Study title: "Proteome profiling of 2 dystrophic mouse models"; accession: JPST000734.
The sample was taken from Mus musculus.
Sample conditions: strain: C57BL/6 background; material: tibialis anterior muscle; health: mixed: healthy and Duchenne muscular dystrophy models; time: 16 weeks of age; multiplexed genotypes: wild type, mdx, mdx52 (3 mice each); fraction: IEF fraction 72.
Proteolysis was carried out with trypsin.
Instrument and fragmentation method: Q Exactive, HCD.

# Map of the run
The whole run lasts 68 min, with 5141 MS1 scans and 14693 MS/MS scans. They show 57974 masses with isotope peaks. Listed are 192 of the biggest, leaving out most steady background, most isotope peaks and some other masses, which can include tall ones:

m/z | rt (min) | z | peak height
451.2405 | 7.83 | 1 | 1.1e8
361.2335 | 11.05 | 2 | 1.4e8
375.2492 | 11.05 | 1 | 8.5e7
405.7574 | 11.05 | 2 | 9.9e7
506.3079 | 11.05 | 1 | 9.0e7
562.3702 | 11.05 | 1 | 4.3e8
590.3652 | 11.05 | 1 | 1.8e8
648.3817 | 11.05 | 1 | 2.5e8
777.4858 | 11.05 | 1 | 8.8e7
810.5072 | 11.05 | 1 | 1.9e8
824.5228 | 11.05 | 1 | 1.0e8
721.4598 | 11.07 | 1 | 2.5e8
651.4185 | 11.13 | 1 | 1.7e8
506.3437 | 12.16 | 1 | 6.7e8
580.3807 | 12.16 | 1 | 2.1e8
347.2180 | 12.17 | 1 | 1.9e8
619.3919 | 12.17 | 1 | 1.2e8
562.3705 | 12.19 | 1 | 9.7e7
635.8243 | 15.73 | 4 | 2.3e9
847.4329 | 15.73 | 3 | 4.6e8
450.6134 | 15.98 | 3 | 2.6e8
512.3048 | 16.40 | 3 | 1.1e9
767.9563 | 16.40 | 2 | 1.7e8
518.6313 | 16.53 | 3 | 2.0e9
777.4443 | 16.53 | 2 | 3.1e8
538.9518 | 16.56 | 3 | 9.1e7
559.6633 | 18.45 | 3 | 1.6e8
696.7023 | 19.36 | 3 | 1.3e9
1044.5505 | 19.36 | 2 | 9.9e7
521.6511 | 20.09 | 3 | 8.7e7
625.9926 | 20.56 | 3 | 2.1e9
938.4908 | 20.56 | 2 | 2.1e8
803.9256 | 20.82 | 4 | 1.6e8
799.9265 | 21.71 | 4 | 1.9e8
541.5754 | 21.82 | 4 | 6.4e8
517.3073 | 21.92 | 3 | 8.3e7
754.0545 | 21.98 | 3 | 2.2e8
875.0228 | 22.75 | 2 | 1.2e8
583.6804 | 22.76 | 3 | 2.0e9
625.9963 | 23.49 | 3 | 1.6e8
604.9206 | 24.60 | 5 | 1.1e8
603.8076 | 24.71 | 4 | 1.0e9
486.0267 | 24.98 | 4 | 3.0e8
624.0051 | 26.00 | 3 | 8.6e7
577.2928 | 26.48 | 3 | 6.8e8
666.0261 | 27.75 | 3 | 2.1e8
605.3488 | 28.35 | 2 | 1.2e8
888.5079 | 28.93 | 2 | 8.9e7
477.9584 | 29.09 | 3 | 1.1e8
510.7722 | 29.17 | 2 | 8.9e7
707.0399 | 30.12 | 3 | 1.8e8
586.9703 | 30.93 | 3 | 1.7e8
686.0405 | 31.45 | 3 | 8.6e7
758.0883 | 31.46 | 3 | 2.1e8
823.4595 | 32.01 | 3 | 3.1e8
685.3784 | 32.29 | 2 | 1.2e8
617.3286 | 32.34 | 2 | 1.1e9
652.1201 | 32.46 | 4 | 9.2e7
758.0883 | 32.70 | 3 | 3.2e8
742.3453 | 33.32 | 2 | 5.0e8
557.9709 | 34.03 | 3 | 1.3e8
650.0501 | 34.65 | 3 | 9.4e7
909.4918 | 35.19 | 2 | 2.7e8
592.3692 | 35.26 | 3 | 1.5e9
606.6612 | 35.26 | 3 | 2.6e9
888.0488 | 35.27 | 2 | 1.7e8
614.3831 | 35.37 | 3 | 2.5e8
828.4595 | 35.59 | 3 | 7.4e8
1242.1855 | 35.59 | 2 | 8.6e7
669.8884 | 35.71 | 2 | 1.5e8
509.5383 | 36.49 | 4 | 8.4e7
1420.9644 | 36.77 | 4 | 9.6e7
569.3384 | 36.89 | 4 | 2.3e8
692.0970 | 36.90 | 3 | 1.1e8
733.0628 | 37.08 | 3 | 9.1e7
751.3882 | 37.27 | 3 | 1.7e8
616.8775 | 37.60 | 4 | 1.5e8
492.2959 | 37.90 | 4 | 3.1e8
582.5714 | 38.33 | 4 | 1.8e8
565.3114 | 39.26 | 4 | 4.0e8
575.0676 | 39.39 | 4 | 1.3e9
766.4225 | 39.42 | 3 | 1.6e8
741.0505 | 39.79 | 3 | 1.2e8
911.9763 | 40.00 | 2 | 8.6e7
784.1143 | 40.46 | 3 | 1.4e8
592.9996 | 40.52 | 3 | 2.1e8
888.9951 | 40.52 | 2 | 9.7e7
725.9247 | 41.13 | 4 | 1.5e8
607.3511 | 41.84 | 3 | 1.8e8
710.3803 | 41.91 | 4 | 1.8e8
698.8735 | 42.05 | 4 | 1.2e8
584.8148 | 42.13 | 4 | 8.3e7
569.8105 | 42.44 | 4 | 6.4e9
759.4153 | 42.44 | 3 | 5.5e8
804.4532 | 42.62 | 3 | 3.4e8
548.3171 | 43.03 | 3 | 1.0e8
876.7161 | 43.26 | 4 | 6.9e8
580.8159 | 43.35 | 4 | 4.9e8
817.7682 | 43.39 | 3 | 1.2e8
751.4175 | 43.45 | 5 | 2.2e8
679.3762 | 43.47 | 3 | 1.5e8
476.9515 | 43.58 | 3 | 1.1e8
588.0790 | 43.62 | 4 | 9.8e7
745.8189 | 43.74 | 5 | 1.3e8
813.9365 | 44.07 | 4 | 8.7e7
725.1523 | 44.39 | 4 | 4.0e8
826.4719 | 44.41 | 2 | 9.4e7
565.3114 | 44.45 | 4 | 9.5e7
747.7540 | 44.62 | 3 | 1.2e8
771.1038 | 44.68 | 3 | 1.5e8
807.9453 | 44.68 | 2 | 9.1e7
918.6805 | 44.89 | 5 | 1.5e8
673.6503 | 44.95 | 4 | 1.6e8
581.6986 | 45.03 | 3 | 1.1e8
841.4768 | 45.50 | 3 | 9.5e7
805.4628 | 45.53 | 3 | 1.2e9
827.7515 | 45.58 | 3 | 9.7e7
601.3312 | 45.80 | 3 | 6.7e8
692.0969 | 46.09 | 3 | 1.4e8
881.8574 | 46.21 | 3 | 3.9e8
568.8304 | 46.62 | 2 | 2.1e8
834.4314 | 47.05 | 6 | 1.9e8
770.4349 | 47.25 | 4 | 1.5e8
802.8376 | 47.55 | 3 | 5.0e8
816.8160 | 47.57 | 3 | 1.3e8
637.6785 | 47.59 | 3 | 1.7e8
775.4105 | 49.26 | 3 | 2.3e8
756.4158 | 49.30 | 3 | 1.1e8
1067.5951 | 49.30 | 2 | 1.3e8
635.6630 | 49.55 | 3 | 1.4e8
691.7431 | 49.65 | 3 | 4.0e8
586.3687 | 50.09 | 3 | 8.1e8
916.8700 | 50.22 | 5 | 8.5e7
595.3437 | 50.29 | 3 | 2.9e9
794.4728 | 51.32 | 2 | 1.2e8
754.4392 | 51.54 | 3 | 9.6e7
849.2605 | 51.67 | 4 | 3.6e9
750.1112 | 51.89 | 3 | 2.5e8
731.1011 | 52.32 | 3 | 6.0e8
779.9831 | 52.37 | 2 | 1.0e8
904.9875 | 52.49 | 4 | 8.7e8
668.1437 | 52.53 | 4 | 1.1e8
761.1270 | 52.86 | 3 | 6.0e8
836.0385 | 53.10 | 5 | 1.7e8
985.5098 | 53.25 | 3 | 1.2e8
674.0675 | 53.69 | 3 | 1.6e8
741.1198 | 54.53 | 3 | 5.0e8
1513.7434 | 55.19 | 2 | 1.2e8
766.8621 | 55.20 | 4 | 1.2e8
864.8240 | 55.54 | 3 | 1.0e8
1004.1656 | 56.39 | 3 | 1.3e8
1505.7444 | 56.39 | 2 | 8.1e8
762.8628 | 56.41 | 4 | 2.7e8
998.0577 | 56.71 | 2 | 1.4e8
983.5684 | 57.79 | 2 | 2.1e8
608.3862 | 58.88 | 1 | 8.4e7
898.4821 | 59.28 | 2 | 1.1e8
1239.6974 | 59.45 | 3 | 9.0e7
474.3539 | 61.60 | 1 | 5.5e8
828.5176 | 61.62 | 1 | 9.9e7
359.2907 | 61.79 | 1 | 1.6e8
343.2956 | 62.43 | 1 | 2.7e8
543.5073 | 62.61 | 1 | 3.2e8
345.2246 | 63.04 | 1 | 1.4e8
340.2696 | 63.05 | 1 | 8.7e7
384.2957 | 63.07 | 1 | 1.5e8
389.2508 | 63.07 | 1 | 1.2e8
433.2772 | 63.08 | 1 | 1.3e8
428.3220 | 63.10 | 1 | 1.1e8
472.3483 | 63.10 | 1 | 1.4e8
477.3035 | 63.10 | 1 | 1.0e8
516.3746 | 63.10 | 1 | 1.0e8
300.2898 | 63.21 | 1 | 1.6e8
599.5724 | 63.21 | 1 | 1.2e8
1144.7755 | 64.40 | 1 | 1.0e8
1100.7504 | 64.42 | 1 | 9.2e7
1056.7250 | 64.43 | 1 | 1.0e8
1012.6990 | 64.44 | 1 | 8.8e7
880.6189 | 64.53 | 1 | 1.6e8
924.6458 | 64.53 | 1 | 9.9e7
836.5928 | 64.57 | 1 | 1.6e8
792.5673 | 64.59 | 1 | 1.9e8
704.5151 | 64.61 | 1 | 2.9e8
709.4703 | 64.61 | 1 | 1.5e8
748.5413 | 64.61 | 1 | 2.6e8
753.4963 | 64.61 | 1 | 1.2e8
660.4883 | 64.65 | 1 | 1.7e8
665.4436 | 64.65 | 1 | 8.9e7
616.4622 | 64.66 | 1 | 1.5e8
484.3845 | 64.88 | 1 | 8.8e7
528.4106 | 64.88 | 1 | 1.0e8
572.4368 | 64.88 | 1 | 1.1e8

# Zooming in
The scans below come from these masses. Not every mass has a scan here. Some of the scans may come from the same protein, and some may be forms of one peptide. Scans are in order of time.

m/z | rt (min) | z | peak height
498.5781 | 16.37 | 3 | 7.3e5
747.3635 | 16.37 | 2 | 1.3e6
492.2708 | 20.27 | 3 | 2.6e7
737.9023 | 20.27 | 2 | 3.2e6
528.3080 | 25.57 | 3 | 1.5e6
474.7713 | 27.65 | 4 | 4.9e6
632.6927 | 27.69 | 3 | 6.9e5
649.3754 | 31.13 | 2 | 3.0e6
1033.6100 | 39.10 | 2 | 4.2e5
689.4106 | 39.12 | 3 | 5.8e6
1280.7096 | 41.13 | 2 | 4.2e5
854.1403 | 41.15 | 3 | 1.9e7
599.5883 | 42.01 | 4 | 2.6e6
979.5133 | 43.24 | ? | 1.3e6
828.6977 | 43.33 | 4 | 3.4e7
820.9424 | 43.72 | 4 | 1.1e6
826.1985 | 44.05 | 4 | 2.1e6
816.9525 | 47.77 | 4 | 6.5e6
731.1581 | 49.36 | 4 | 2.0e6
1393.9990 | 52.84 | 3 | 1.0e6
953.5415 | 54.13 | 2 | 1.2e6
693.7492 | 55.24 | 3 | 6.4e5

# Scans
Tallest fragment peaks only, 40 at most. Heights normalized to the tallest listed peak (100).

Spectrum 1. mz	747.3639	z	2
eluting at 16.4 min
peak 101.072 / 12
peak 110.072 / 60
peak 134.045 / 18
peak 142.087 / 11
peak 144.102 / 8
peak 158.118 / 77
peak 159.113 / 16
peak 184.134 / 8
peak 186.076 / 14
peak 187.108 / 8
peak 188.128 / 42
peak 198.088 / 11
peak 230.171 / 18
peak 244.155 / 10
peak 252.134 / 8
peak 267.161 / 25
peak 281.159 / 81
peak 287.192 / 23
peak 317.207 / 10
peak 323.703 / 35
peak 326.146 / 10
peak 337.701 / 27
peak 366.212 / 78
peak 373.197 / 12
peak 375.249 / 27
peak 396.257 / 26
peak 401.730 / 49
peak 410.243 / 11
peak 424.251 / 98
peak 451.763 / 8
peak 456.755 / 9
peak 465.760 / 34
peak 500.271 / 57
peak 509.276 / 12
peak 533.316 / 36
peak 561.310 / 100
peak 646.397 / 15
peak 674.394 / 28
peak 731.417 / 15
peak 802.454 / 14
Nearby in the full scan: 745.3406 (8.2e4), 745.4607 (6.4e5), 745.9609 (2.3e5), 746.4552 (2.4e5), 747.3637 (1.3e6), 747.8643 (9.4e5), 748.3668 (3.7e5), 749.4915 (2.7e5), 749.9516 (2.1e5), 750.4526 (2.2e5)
Interpreted peaks:
134.045: y1+
287.192: b1+
424.251: b2+
561.310: b3+
674.394: b4+
731.417: b5+
802.454: b6+
401.730: b6++
465.760: b7++
509.276: b8++
456.755: b7-H2O++
500.271: b8-H2O++
396.257: a2+
533.316: a3+
646.397: a4+
159.113: internal SV-CO
187.108: internal SV
101.072: imm(Q)
110.072: imm(H)
230.171: tag ion
Peptide call: (+229.16)-GHHIGAQSVEDD
Est. probability: 99%
Runners-up: -
Protein: Nebulin (Neb, A0A571BF58)

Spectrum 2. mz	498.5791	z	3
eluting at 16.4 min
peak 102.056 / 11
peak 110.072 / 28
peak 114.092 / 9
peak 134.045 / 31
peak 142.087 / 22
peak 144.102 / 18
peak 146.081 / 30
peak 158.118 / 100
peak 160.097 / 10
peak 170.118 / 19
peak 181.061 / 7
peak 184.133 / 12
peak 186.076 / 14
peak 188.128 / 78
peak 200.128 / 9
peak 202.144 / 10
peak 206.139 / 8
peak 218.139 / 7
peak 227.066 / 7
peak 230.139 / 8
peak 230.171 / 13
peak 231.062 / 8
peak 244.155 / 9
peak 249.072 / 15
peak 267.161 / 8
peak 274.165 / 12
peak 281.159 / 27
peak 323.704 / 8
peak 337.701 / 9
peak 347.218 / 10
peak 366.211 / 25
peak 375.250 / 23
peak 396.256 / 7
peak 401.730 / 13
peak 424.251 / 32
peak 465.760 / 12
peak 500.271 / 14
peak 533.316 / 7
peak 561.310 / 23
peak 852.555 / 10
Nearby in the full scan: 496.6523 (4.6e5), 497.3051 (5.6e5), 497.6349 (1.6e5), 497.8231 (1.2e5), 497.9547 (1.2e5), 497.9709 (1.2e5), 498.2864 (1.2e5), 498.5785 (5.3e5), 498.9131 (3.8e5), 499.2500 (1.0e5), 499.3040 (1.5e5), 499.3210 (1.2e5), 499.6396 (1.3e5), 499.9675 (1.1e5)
Same neutral mass as scan 1, in a different charge state and at about the same time. The peaks in common include that scan's b2+, b3+, b6++, b7++ and y1+.
Interpreted peaks:
134.045: y1+
249.072: y2+
424.251: b2+
561.310: b3+
281.159: b3++
337.701: b4++
366.211: b5++
401.730: b6++
465.760: b7++
231.062: y2-H2O+
500.271: b8-H2O++
396.256: a2+
533.316: a3+
102.056: imm(E)
110.072: imm(H)
230.171: tag ion
Peptide call: (+229.16)-GHHIGAQSVEDD
Est. probability: 99%
Runners-up: -
Protein: Nebulin (Neb, A0A571BF58)

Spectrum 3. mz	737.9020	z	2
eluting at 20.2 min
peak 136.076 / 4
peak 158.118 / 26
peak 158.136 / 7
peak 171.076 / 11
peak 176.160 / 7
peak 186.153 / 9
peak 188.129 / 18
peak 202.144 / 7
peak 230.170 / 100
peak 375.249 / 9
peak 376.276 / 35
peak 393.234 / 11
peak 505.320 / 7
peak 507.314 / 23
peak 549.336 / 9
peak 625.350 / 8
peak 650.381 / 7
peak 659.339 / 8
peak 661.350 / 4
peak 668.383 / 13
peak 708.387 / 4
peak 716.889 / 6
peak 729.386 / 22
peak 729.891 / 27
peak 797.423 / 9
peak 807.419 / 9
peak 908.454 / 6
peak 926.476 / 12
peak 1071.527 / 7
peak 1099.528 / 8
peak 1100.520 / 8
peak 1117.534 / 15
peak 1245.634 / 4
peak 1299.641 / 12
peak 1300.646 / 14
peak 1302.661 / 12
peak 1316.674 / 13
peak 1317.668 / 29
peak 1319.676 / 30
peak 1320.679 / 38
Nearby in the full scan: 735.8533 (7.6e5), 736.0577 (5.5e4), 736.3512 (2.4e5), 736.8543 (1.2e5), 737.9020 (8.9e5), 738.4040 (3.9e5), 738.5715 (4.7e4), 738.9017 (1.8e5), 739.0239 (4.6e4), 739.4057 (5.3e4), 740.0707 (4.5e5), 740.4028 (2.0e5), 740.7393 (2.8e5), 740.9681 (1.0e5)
Interpreted peaks:
376.276: y1+
505.320: y2+
668.383: y3+
797.423: y4+
926.476: y5+
393.234: b1+
549.336: b2+
807.419: b4+
1099.528: b6+
908.454: y5-H2O+
661.350: b3-NH3+
650.381: a3+
1071.527: a6+
729.386: precursor-NH3++
136.076: imm(Y)
230.170: tag ion
729.891: precursor-NH3++ isotope
Peptide call: (+229.16)-YREEYEK(+229.16)
Est. probability: 99%
Runners-up: -
Protein: Nebulin (Neb, A0A571BF58)

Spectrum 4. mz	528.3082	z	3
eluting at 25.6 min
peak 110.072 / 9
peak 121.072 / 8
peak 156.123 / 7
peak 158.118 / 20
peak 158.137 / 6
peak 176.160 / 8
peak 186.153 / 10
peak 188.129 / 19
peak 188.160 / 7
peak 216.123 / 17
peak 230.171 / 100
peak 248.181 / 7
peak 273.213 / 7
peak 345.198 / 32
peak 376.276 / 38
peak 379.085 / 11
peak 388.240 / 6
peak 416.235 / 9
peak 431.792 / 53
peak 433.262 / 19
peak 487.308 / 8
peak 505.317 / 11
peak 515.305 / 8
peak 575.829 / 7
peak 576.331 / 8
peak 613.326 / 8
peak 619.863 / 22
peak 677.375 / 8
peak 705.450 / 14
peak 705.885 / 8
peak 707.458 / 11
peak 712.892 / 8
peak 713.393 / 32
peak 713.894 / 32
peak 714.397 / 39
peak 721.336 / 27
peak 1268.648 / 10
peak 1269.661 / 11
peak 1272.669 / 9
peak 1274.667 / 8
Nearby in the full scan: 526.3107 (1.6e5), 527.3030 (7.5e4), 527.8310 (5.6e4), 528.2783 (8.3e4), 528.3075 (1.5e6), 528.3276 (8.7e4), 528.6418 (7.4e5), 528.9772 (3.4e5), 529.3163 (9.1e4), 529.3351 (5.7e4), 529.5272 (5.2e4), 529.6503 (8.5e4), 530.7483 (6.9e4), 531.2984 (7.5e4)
Interpreted peaks:
376.276: y1+
505.317: y2+
431.792: y3++
619.863: y6++
345.198: b1+
416.235: b2+
721.336: b4+
487.308: y2-H2O+
575.829: y5-NH3++
388.240: a2+
230.171: tag ion
576.331: y5-NH3++ isotope
Peptide call: (+229.16)-DAW(+3.99)DK(+229.16)EK(+229.16)
Est. probability: 90%
Runners-up: -
Protein: Nebulin (Neb, A0A571BF58)

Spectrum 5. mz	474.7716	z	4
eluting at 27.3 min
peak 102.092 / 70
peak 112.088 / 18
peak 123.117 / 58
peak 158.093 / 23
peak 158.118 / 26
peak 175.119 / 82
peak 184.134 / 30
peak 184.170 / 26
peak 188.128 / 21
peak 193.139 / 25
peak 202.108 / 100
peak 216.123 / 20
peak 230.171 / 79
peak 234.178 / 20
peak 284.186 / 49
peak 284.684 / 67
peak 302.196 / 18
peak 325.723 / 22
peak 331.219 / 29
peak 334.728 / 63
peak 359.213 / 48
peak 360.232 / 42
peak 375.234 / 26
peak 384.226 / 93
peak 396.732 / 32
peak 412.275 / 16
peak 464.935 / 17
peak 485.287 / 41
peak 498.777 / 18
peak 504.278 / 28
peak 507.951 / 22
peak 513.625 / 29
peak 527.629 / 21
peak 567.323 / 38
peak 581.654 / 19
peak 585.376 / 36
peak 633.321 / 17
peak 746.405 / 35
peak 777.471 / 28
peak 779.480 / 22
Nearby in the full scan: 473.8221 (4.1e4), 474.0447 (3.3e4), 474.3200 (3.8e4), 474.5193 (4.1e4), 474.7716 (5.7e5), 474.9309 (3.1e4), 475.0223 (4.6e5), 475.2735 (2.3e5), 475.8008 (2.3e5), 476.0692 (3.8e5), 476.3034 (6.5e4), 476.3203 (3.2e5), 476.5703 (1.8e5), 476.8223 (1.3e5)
Interpreted peaks:
175.119: y1+
375.234: y3+
504.278: y4+
633.321: y5+
746.405: y6+
359.213: b1+
384.226: b5+++
464.935: b7+++
507.951: b8+++
158.093: y1-NH3+
567.323: b5-NH3++
331.219: a1+
112.088: imm(R-NH3)
230.171: tag ion
Peptide call: (+229.16)-EYRK(+229.16)DLEESIR
Est. probability: 99%
Runners-up: -
Protein: Nebulin (Neb, A0A571BF58)

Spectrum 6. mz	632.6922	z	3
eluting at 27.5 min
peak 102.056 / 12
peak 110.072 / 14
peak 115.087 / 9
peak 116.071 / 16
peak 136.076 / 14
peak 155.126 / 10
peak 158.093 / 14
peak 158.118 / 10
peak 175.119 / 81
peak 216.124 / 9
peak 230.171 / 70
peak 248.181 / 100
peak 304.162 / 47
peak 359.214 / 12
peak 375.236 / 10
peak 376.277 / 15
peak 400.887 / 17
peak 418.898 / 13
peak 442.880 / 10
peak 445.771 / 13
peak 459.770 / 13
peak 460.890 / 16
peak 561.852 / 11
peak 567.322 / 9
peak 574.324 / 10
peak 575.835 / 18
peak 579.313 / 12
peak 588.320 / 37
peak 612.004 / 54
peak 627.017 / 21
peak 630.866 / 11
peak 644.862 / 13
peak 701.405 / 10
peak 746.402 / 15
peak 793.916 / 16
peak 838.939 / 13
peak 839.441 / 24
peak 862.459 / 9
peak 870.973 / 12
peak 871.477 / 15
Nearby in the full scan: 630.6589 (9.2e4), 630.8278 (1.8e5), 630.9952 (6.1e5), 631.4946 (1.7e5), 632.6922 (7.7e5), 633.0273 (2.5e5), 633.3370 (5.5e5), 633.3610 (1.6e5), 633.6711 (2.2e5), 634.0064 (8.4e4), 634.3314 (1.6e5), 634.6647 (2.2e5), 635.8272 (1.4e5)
Same neutral mass as scan 5, in a different charge state and at about the same time. Recurring here: that scan's b1+, y1+, y3+ and y6+.
Interpreted peaks:
175.119: y1+
375.236: y3+
746.402: y6+
359.214: b1+
575.835: b5++
158.093: y1-NH3+
567.322: b5-NH3++
627.017: precursor-NH3+++
102.056: imm(E)
136.076: imm(Y)
230.171: tag ion
Peptide call: (+229.16)-EYRK(+229.16)DLEESIR
Est. probability: 90%
Runners-up: -
Protein: Nebulin (Neb, A0A571BF58)

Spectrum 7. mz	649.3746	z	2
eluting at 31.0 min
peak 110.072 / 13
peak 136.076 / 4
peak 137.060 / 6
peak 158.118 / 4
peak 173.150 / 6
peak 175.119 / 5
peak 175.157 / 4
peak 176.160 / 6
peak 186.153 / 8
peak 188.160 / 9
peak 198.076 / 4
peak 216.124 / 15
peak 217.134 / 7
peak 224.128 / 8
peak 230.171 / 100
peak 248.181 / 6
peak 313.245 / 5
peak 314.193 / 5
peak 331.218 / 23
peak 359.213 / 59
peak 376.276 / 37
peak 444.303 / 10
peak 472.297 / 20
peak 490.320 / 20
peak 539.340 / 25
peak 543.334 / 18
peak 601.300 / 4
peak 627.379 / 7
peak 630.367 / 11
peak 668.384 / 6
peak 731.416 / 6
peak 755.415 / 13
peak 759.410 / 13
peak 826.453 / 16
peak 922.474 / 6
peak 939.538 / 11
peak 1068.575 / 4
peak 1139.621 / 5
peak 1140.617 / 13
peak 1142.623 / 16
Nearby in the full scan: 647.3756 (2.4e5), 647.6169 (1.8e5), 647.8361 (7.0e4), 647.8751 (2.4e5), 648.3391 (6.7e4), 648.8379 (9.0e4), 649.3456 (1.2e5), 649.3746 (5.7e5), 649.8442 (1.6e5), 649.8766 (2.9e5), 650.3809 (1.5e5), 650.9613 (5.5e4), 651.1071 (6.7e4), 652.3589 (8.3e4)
Interpreted peaks:
376.276: y1+
539.340: y2+
668.384: y3+
755.415: y4+
826.453: y5+
939.538: y6+
359.213: b1+
472.297: b2+
543.334: b3+
630.367: b4+
759.410: b5+
922.474: b6+
331.218: a1+
444.303: a2+
731.416: a5+
136.076: imm(Y)
230.171: tag ion
Peptide call: (+229.16)-EIASEYK(+229.16)
Est. probability: 99%
Runners-up: -
Protein: Nebulin (Neb, A0A571BF58)

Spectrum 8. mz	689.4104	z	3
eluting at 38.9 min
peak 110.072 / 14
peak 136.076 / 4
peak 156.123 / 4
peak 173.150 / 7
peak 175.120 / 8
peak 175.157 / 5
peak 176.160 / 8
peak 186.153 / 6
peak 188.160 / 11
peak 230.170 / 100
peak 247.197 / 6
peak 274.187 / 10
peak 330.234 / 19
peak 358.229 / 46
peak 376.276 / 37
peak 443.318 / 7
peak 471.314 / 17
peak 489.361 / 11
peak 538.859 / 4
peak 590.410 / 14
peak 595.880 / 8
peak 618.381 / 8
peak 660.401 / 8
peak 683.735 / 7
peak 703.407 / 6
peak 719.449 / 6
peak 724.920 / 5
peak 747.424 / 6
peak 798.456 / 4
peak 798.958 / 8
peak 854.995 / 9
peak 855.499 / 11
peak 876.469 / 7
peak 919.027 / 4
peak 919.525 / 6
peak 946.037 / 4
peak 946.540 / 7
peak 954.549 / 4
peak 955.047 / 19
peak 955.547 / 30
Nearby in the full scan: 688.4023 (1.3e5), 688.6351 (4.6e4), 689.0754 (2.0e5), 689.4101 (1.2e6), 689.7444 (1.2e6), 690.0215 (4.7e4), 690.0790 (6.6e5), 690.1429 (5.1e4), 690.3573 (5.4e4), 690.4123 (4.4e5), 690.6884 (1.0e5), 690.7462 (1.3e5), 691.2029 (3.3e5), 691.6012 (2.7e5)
Interpreted peaks:
376.276: y1+
489.361: y2+
590.410: y3+
719.449: y4+
538.859: y5++
595.880: y6++
660.401: y7++
724.920: y8++
798.456: y9++
854.995: y10++
358.229: b1+
471.314: b2+
618.381: b3+
747.424: b4+
876.469: b5+
330.234: a1+
443.318: a2+
683.735: precursor-NH3+++
230.170: tag ion
855.499: y10++ isotope
Peptide call: (+229.16)-QIFEENK(+229.16)ETLK(+229.16)
Est. probability: 99%
Runners-up: -
Protein: Transmembrane protein 208 (Tmem208, Q9CR96)

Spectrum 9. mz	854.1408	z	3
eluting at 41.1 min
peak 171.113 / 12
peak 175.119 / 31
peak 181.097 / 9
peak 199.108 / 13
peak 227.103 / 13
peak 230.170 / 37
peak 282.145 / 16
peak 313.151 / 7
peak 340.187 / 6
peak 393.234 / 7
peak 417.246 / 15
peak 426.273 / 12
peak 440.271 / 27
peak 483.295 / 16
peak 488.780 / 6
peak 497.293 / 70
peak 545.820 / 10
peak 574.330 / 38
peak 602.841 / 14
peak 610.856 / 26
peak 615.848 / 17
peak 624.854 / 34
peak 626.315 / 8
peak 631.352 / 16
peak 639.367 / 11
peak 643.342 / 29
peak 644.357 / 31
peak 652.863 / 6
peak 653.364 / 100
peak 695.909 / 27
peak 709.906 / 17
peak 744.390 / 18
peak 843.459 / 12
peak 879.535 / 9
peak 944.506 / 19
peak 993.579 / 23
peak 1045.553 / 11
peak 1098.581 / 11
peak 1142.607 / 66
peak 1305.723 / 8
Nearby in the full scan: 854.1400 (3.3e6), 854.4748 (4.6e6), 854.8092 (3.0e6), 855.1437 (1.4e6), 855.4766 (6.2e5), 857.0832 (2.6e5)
Interpreted peaks:
175.119: y1+
417.246: y3+
643.342: y5+
744.390: y6+
843.459: y7+
944.506: y8+
1045.553: y9+
1142.607: y10+
393.234: b1+
879.535: b3+
440.271: b3++
993.579: b4+
497.293: b4++
545.820: b5++
574.330: b6++
624.854: b7++
1305.723: b8+
653.364: b8++
709.906: b9++
626.315: y5-NH3+
488.780: b4-NH3++
615.848: b7-H2O++
644.357: b8-H2O++
171.113: internal GI
181.097: internal PT-H2O
199.108: internal PT
227.103: internal PE
313.151: internal PGTG
340.187: internal PEI
230.170: tag ion
Peptide call: (+229.16)-YK(+229.16)ENPGTGIPTTVTPEIER
Est. probability: 99%
Runners-up: -
Protein: Nebulin (Neb, A0A571BF58)

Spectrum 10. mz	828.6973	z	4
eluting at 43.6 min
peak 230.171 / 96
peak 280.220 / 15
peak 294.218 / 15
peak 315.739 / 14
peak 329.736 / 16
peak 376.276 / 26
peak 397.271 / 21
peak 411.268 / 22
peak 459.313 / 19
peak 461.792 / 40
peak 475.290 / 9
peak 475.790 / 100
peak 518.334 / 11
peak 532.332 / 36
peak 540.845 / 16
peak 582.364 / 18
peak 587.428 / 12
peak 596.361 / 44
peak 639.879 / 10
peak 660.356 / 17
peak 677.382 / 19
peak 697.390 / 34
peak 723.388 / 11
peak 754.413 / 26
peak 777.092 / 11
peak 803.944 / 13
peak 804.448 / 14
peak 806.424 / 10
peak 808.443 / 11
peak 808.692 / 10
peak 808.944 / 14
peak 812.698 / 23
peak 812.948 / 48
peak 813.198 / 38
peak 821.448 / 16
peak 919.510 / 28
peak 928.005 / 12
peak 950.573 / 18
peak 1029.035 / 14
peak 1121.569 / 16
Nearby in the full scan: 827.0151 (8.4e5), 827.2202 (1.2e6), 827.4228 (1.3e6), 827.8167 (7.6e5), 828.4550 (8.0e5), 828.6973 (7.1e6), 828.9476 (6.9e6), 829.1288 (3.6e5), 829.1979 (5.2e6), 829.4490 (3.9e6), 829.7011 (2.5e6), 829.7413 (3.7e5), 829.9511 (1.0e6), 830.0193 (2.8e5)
Interpreted peaks:
376.276: y1+
587.428: b1+
294.218: b1++
329.736: b2++
411.268: b3++
950.573: b4+
475.790: b4++
532.332: b5++
596.361: b6++
639.879: b7++
697.390: b8++
754.413: b9++
803.944: b10++
777.092: b14+++
459.313: y2-CH4SO+
677.382: y3-CH4SO+
806.424: y4-CH4SO+
919.510: y5-CH4SO+
1121.569: y7-CH4SO+
812.698: precursor-CH4SO++++
723.388: internal YK(+229.16)SD
230.171: tag ion
804.448: b10++ isotope
812.948: precursor-CH4SO++++ isotope
813.198: precursor-CH4SO++++ 2nd isotope
Peptide call: (+229.16)-K(+229.16)AYELQSDNVYK(+229.16)SDLEW(+31.99)M(+15.99)K(+229.16)
Est. probability: 80%
Runners-up: -
Protein: Nebulin (Neb, A0A571BF58), if the peptide is right

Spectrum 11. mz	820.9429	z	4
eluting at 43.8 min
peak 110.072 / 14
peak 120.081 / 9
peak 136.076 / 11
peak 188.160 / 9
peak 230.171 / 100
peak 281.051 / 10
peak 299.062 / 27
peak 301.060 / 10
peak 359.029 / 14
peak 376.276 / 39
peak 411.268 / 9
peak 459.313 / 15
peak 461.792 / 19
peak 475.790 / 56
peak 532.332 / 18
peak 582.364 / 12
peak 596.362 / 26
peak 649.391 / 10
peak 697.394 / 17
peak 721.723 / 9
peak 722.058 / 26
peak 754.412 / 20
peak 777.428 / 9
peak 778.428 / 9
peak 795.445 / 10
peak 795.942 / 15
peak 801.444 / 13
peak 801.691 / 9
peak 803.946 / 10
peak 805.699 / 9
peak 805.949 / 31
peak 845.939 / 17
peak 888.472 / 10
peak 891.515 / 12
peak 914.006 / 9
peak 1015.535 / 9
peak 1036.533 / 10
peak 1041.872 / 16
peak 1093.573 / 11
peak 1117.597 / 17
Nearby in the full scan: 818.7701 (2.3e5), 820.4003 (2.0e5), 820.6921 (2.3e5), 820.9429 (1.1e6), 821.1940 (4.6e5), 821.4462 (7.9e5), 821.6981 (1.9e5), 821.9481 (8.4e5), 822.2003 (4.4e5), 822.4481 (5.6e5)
Interpreted peaks:
376.276: y1+
411.268: b3++
475.790: b4++
532.332: b5++
596.362: b6++
697.394: b8++
754.412: b9++
803.946: b10++
459.313: y2-CH4SO+
1036.533: y13-NH3++
136.076: imm(Y)
230.171: tag ion
Peptide call: (+229.16)-K(+229.16)AYELQSDNVYK(+229.16)SDLEWM(+15.99)K(+229.16) with an M+1 precursor
Est. probability: 55%
Runners-up: (+229.16)-K(+229.16)AYELQSDNVYK(+229.16)SDLEW(+15.99)MK(+229.16) with an M+1 precursor 15%
The peaks do not settle the modification site.
Protein: Nebulin (Neb, A0A571BF58), if the peptide is right

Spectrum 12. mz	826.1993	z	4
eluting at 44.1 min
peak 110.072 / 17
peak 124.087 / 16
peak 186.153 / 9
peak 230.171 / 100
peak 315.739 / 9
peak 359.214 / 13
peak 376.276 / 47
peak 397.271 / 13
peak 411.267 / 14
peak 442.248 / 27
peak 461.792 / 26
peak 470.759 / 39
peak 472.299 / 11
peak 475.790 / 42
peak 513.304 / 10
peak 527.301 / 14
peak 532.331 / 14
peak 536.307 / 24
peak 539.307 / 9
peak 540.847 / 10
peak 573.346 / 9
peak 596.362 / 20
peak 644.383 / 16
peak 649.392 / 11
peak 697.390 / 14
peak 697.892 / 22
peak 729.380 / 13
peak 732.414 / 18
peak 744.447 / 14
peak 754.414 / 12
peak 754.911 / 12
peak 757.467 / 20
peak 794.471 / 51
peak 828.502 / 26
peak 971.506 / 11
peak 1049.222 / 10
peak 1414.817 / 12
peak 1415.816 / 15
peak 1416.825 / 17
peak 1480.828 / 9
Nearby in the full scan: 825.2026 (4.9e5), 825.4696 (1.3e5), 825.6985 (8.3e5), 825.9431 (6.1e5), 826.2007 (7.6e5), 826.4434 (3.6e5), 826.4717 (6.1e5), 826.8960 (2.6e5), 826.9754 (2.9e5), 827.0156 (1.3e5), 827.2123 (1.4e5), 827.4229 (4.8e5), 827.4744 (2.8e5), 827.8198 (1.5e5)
Interpreted peaks:
376.276: y1+
411.267: b3++
475.790: b4++
532.331: b5++
596.362: b6++
697.390: b8++
754.414: b9++
230.171: tag ion
697.892: b8++ isotope
754.911: b9++ isotope
Peptide call: (+229.16)-K(+229.16)AYELQSDNVYK(+229.16)SDLEWM(+15.99)K(+229.16) and a sodium ion in place of a proton (+21.982 Da), position not fixed by the fragments
Est. probability: 30%
Runners-up: (+229.16)-K(+229.16)AYELQSDNVYK(+229.16)SDLEW(+15.99)MK(+229.16), carrying a sodium ion in place of a proton (+21.982 Da) at an undetermined site 5%
The peaks do not settle the modification site.
Protein: Nebulin (Neb, A0A571BF58), if the peptide is right

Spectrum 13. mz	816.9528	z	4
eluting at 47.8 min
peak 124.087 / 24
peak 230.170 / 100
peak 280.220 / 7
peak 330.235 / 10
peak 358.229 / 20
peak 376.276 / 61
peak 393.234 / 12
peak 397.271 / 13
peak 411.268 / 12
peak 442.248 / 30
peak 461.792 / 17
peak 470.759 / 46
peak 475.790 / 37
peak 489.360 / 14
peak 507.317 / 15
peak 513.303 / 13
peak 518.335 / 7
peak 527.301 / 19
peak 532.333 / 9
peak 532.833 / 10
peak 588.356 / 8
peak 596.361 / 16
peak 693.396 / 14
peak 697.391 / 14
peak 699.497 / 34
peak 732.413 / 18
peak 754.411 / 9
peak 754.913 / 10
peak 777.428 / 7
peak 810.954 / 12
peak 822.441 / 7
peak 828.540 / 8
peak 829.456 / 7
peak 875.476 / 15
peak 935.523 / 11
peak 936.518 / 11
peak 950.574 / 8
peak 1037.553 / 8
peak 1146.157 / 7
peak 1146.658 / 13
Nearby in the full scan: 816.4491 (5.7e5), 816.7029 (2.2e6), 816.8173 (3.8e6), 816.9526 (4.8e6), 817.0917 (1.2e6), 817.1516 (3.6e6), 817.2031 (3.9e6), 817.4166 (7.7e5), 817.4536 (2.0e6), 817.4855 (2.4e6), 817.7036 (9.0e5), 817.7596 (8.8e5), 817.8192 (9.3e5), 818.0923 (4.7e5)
Interpreted peaks:
376.276: y1+
507.317: y2+
693.396: y3+
822.441: y4+
935.523: y5+
829.456: y9++
411.268: b3++
950.574: b4+
475.790: b4++
532.333: b5++
596.361: b6++
697.391: b8++
754.411: b9++
230.170: tag ion
532.833: b5++ isotope
754.913: b9++ isotope
936.518: y5+ isotope
Peptide call: (+229.16)-K(+229.16)AYELQSDNVYK(+229.16)SDLEWMK(+229.16) with an M+1 precursor
Est. probability: 99%
Runners-up: -
Protein: Nebulin (Neb, A0A571BF58)

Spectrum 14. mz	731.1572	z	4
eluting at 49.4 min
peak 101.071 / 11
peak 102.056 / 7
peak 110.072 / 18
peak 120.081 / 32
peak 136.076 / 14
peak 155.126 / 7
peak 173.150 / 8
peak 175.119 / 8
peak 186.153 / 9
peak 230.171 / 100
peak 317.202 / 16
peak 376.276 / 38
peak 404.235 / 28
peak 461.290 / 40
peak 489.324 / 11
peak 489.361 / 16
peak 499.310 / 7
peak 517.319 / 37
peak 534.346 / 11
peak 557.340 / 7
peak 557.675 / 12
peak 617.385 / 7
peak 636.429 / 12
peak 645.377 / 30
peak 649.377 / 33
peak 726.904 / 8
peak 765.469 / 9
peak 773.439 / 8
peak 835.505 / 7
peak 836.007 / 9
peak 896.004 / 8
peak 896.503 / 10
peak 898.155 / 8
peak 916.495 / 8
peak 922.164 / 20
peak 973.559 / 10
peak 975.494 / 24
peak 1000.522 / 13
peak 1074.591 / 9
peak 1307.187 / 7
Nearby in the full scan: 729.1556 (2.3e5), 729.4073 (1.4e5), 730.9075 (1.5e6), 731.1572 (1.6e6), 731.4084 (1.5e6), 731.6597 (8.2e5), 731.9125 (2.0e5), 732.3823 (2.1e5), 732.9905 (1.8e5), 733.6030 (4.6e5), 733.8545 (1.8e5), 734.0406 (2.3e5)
Interpreted peaks:
376.276: y1+
489.361: y2+
636.429: y3+
765.469: y4+
461.290: y5++
835.505: y9++
557.340: y9+++
973.559: y11++
649.377: y11+++
1074.591: y13++
317.202: b1+
404.235: b2+
517.319: b3+
645.377: b4+
773.439: b5+
975.494: b7+
1000.522: b13++
499.310: b3-H2O+
489.324: a3+
617.385: a4+
101.071: imm(Q)
102.056: imm(E)
120.081: imm(F)
136.076: imm(Y)
230.171: tag ion
557.675: y9+++ isotope
836.007: y9++ isotope
Peptide call: (+229.16)-SSLQQSDFEYK(+229.16)LDREFLK(+229.16) with an M+1 precursor
Est. probability: 99%
Runners-up: -
Protein: Nebulin (Neb, A0A571BF58)

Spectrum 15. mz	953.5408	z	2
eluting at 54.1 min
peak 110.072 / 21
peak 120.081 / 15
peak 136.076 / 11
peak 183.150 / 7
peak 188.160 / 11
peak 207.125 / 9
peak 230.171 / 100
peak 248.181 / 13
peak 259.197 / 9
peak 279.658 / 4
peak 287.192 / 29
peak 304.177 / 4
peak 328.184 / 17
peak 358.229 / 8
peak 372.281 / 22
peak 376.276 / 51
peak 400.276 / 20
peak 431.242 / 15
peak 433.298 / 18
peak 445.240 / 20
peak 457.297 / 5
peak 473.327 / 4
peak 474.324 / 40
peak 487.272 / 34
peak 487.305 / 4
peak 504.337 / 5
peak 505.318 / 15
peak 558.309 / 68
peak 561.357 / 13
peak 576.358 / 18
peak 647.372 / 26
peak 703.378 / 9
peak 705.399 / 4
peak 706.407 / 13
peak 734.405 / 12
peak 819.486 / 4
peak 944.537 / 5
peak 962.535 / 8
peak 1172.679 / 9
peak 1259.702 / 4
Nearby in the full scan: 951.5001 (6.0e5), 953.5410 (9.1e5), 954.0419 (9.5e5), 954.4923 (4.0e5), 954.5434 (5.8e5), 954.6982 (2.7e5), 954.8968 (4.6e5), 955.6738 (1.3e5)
Interpreted peaks:
376.276: y1+
505.318: y2+
576.358: y3+
705.399: y4+
962.535: y7+
1172.679: y9+
1259.702: y10+
287.192: b1+
400.276: b2+
457.297: b3+
647.372: b4+
734.405: b5+
944.537: b7+
487.305: y2-H2O+
259.197: a1+
372.281: a2+
706.407: a5+
230.171: tag ion
Peptide call: (+229.16)-GIGW(+3.99)SPLGSLEAEK(+229.16)
Est. probability: 90%
Runners-up: -
Protein: Nebulin (Neb, A0A571BF58)

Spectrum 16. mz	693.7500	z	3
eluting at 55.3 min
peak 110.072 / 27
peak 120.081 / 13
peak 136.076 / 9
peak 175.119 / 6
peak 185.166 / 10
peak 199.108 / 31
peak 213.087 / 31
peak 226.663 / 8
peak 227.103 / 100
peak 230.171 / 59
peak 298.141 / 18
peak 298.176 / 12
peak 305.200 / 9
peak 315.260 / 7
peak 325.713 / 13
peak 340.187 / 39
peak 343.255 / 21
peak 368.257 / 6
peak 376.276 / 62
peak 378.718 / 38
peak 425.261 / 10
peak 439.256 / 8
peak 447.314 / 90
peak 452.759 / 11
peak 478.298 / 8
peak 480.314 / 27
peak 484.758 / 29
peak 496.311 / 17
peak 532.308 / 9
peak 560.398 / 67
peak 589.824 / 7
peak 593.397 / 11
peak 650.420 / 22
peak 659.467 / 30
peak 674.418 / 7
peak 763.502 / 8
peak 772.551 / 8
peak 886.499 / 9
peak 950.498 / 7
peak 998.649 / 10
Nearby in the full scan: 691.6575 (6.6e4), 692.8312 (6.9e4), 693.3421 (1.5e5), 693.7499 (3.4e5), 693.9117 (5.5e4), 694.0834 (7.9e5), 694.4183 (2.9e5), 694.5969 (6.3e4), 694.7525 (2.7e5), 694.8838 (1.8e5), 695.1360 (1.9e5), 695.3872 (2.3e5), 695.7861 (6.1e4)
Interpreted peaks:
376.276: y1+
447.314: y2+
560.398: y3+
659.467: y4+
772.551: y5+
998.649: y7+
343.255: b1+
480.314: b2+
593.397: b3+
378.718: b4++
484.758: b6++
589.824: b8++
950.498: b6-H2O+
315.260: a1+
199.108: internal PE-CO
213.087: internal PD
227.103: internal PE
340.187: internal IPE
439.256: internal PEIV
110.072: imm(H)
230.171: tag ion
Peptide call: (+229.16)-IHIM(+31.99)PDIPEIVLAK(+229.16)
Est. probability: 90%
Runners-up: -
Protein: Nebulin (Neb, A0A571BF58)

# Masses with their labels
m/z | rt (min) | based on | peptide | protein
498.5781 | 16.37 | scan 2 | (+229.16)-GHHIGAQSVEDD | Neb
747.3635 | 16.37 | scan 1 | (+229.16)-GHHIGAQSVEDD | Neb
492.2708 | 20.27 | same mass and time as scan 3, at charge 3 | (+229.16)-YREEYEK(+229.16) | Neb
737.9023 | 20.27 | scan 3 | (+229.16)-YREEYEK(+229.16) | Neb
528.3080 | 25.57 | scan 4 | (+229.16)-DAW(+3.99)DK(+229.16)EK(+229.16) | Neb
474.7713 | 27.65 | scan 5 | (+229.16)-EYRK(+229.16)DLEESIR | Neb
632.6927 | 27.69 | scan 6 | (+229.16)-EYRK(+229.16)DLEESIR | Neb
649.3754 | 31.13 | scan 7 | (+229.16)-EIASEYK(+229.16) | Neb
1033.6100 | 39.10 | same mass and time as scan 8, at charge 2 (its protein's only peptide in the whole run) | (+229.16)-QIFEENK(+229.16)ETLK(+229.16) | Tmem208 (rests on one peptide)
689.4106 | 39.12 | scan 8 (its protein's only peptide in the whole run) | (+229.16)-QIFEENK(+229.16)ETLK(+229.16) | Tmem208 (rests on one peptide)
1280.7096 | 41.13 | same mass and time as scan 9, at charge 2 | (+229.16)-YK(+229.16)ENPGTGIPTTVTPEIER | Neb
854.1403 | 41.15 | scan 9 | (+229.16)-YK(+229.16)ENPGTGIPTTVTPEIER | Neb
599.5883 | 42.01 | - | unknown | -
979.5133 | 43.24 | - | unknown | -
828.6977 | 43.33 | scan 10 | (+229.16)-K(+229.16)AYELQSDNVYK(+229.16)SDLEW(+31.99)M(+15.99)K(+229.16) (uncertain) | Neb, if the peptide is right
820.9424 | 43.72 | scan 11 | (+229.16)-K(+229.16)AYELQSDNVYK(+229.16)SDLEWM(+15.99)K(+229.16) with an M+1 precursor (uncertain) | Neb, if the peptide is right
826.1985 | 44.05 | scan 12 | (+229.16)-K(+229.16)AYELQSDNVYK(+229.16)SDLEWM(+15.99)K(+229.16) with a sodium ion in place of a proton (+21.982 Da); the site is not settled (only a guess) | Neb, if the peptide is right
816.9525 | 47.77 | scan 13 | (+229.16)-K(+229.16)AYELQSDNVYK(+229.16)SDLEWMK(+229.16) with an M+1 precursor | Neb
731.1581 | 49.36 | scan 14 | (+229.16)-SSLQQSDFEYK(+229.16)LDREFLK(+229.16) with an M+1 precursor | Neb
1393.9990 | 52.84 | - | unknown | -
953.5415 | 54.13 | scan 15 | (+229.16)-GIGW(+3.99)SPLGSLEAEK(+229.16) | Neb
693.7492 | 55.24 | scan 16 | (+229.16)-IHIM(+31.99)PDIPEIVLAK(+229.16) | Neb

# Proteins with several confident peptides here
- Scans 1, 2, 3, 4, 5, 6, 7, 9, 13, 14, 15 and 16: 10 peptides of Nebulin (Neb, A0A571BF58). These scans cover residues 1999-2012, 2416-2429, 2539-2545, 4013-4024, 4341-4359, 4421-4427, 5464-5470, 6332-6349, 6732-6742 and 6975-6993 of its 7523 residues. Scans 10, 11 and 12 may belong here too.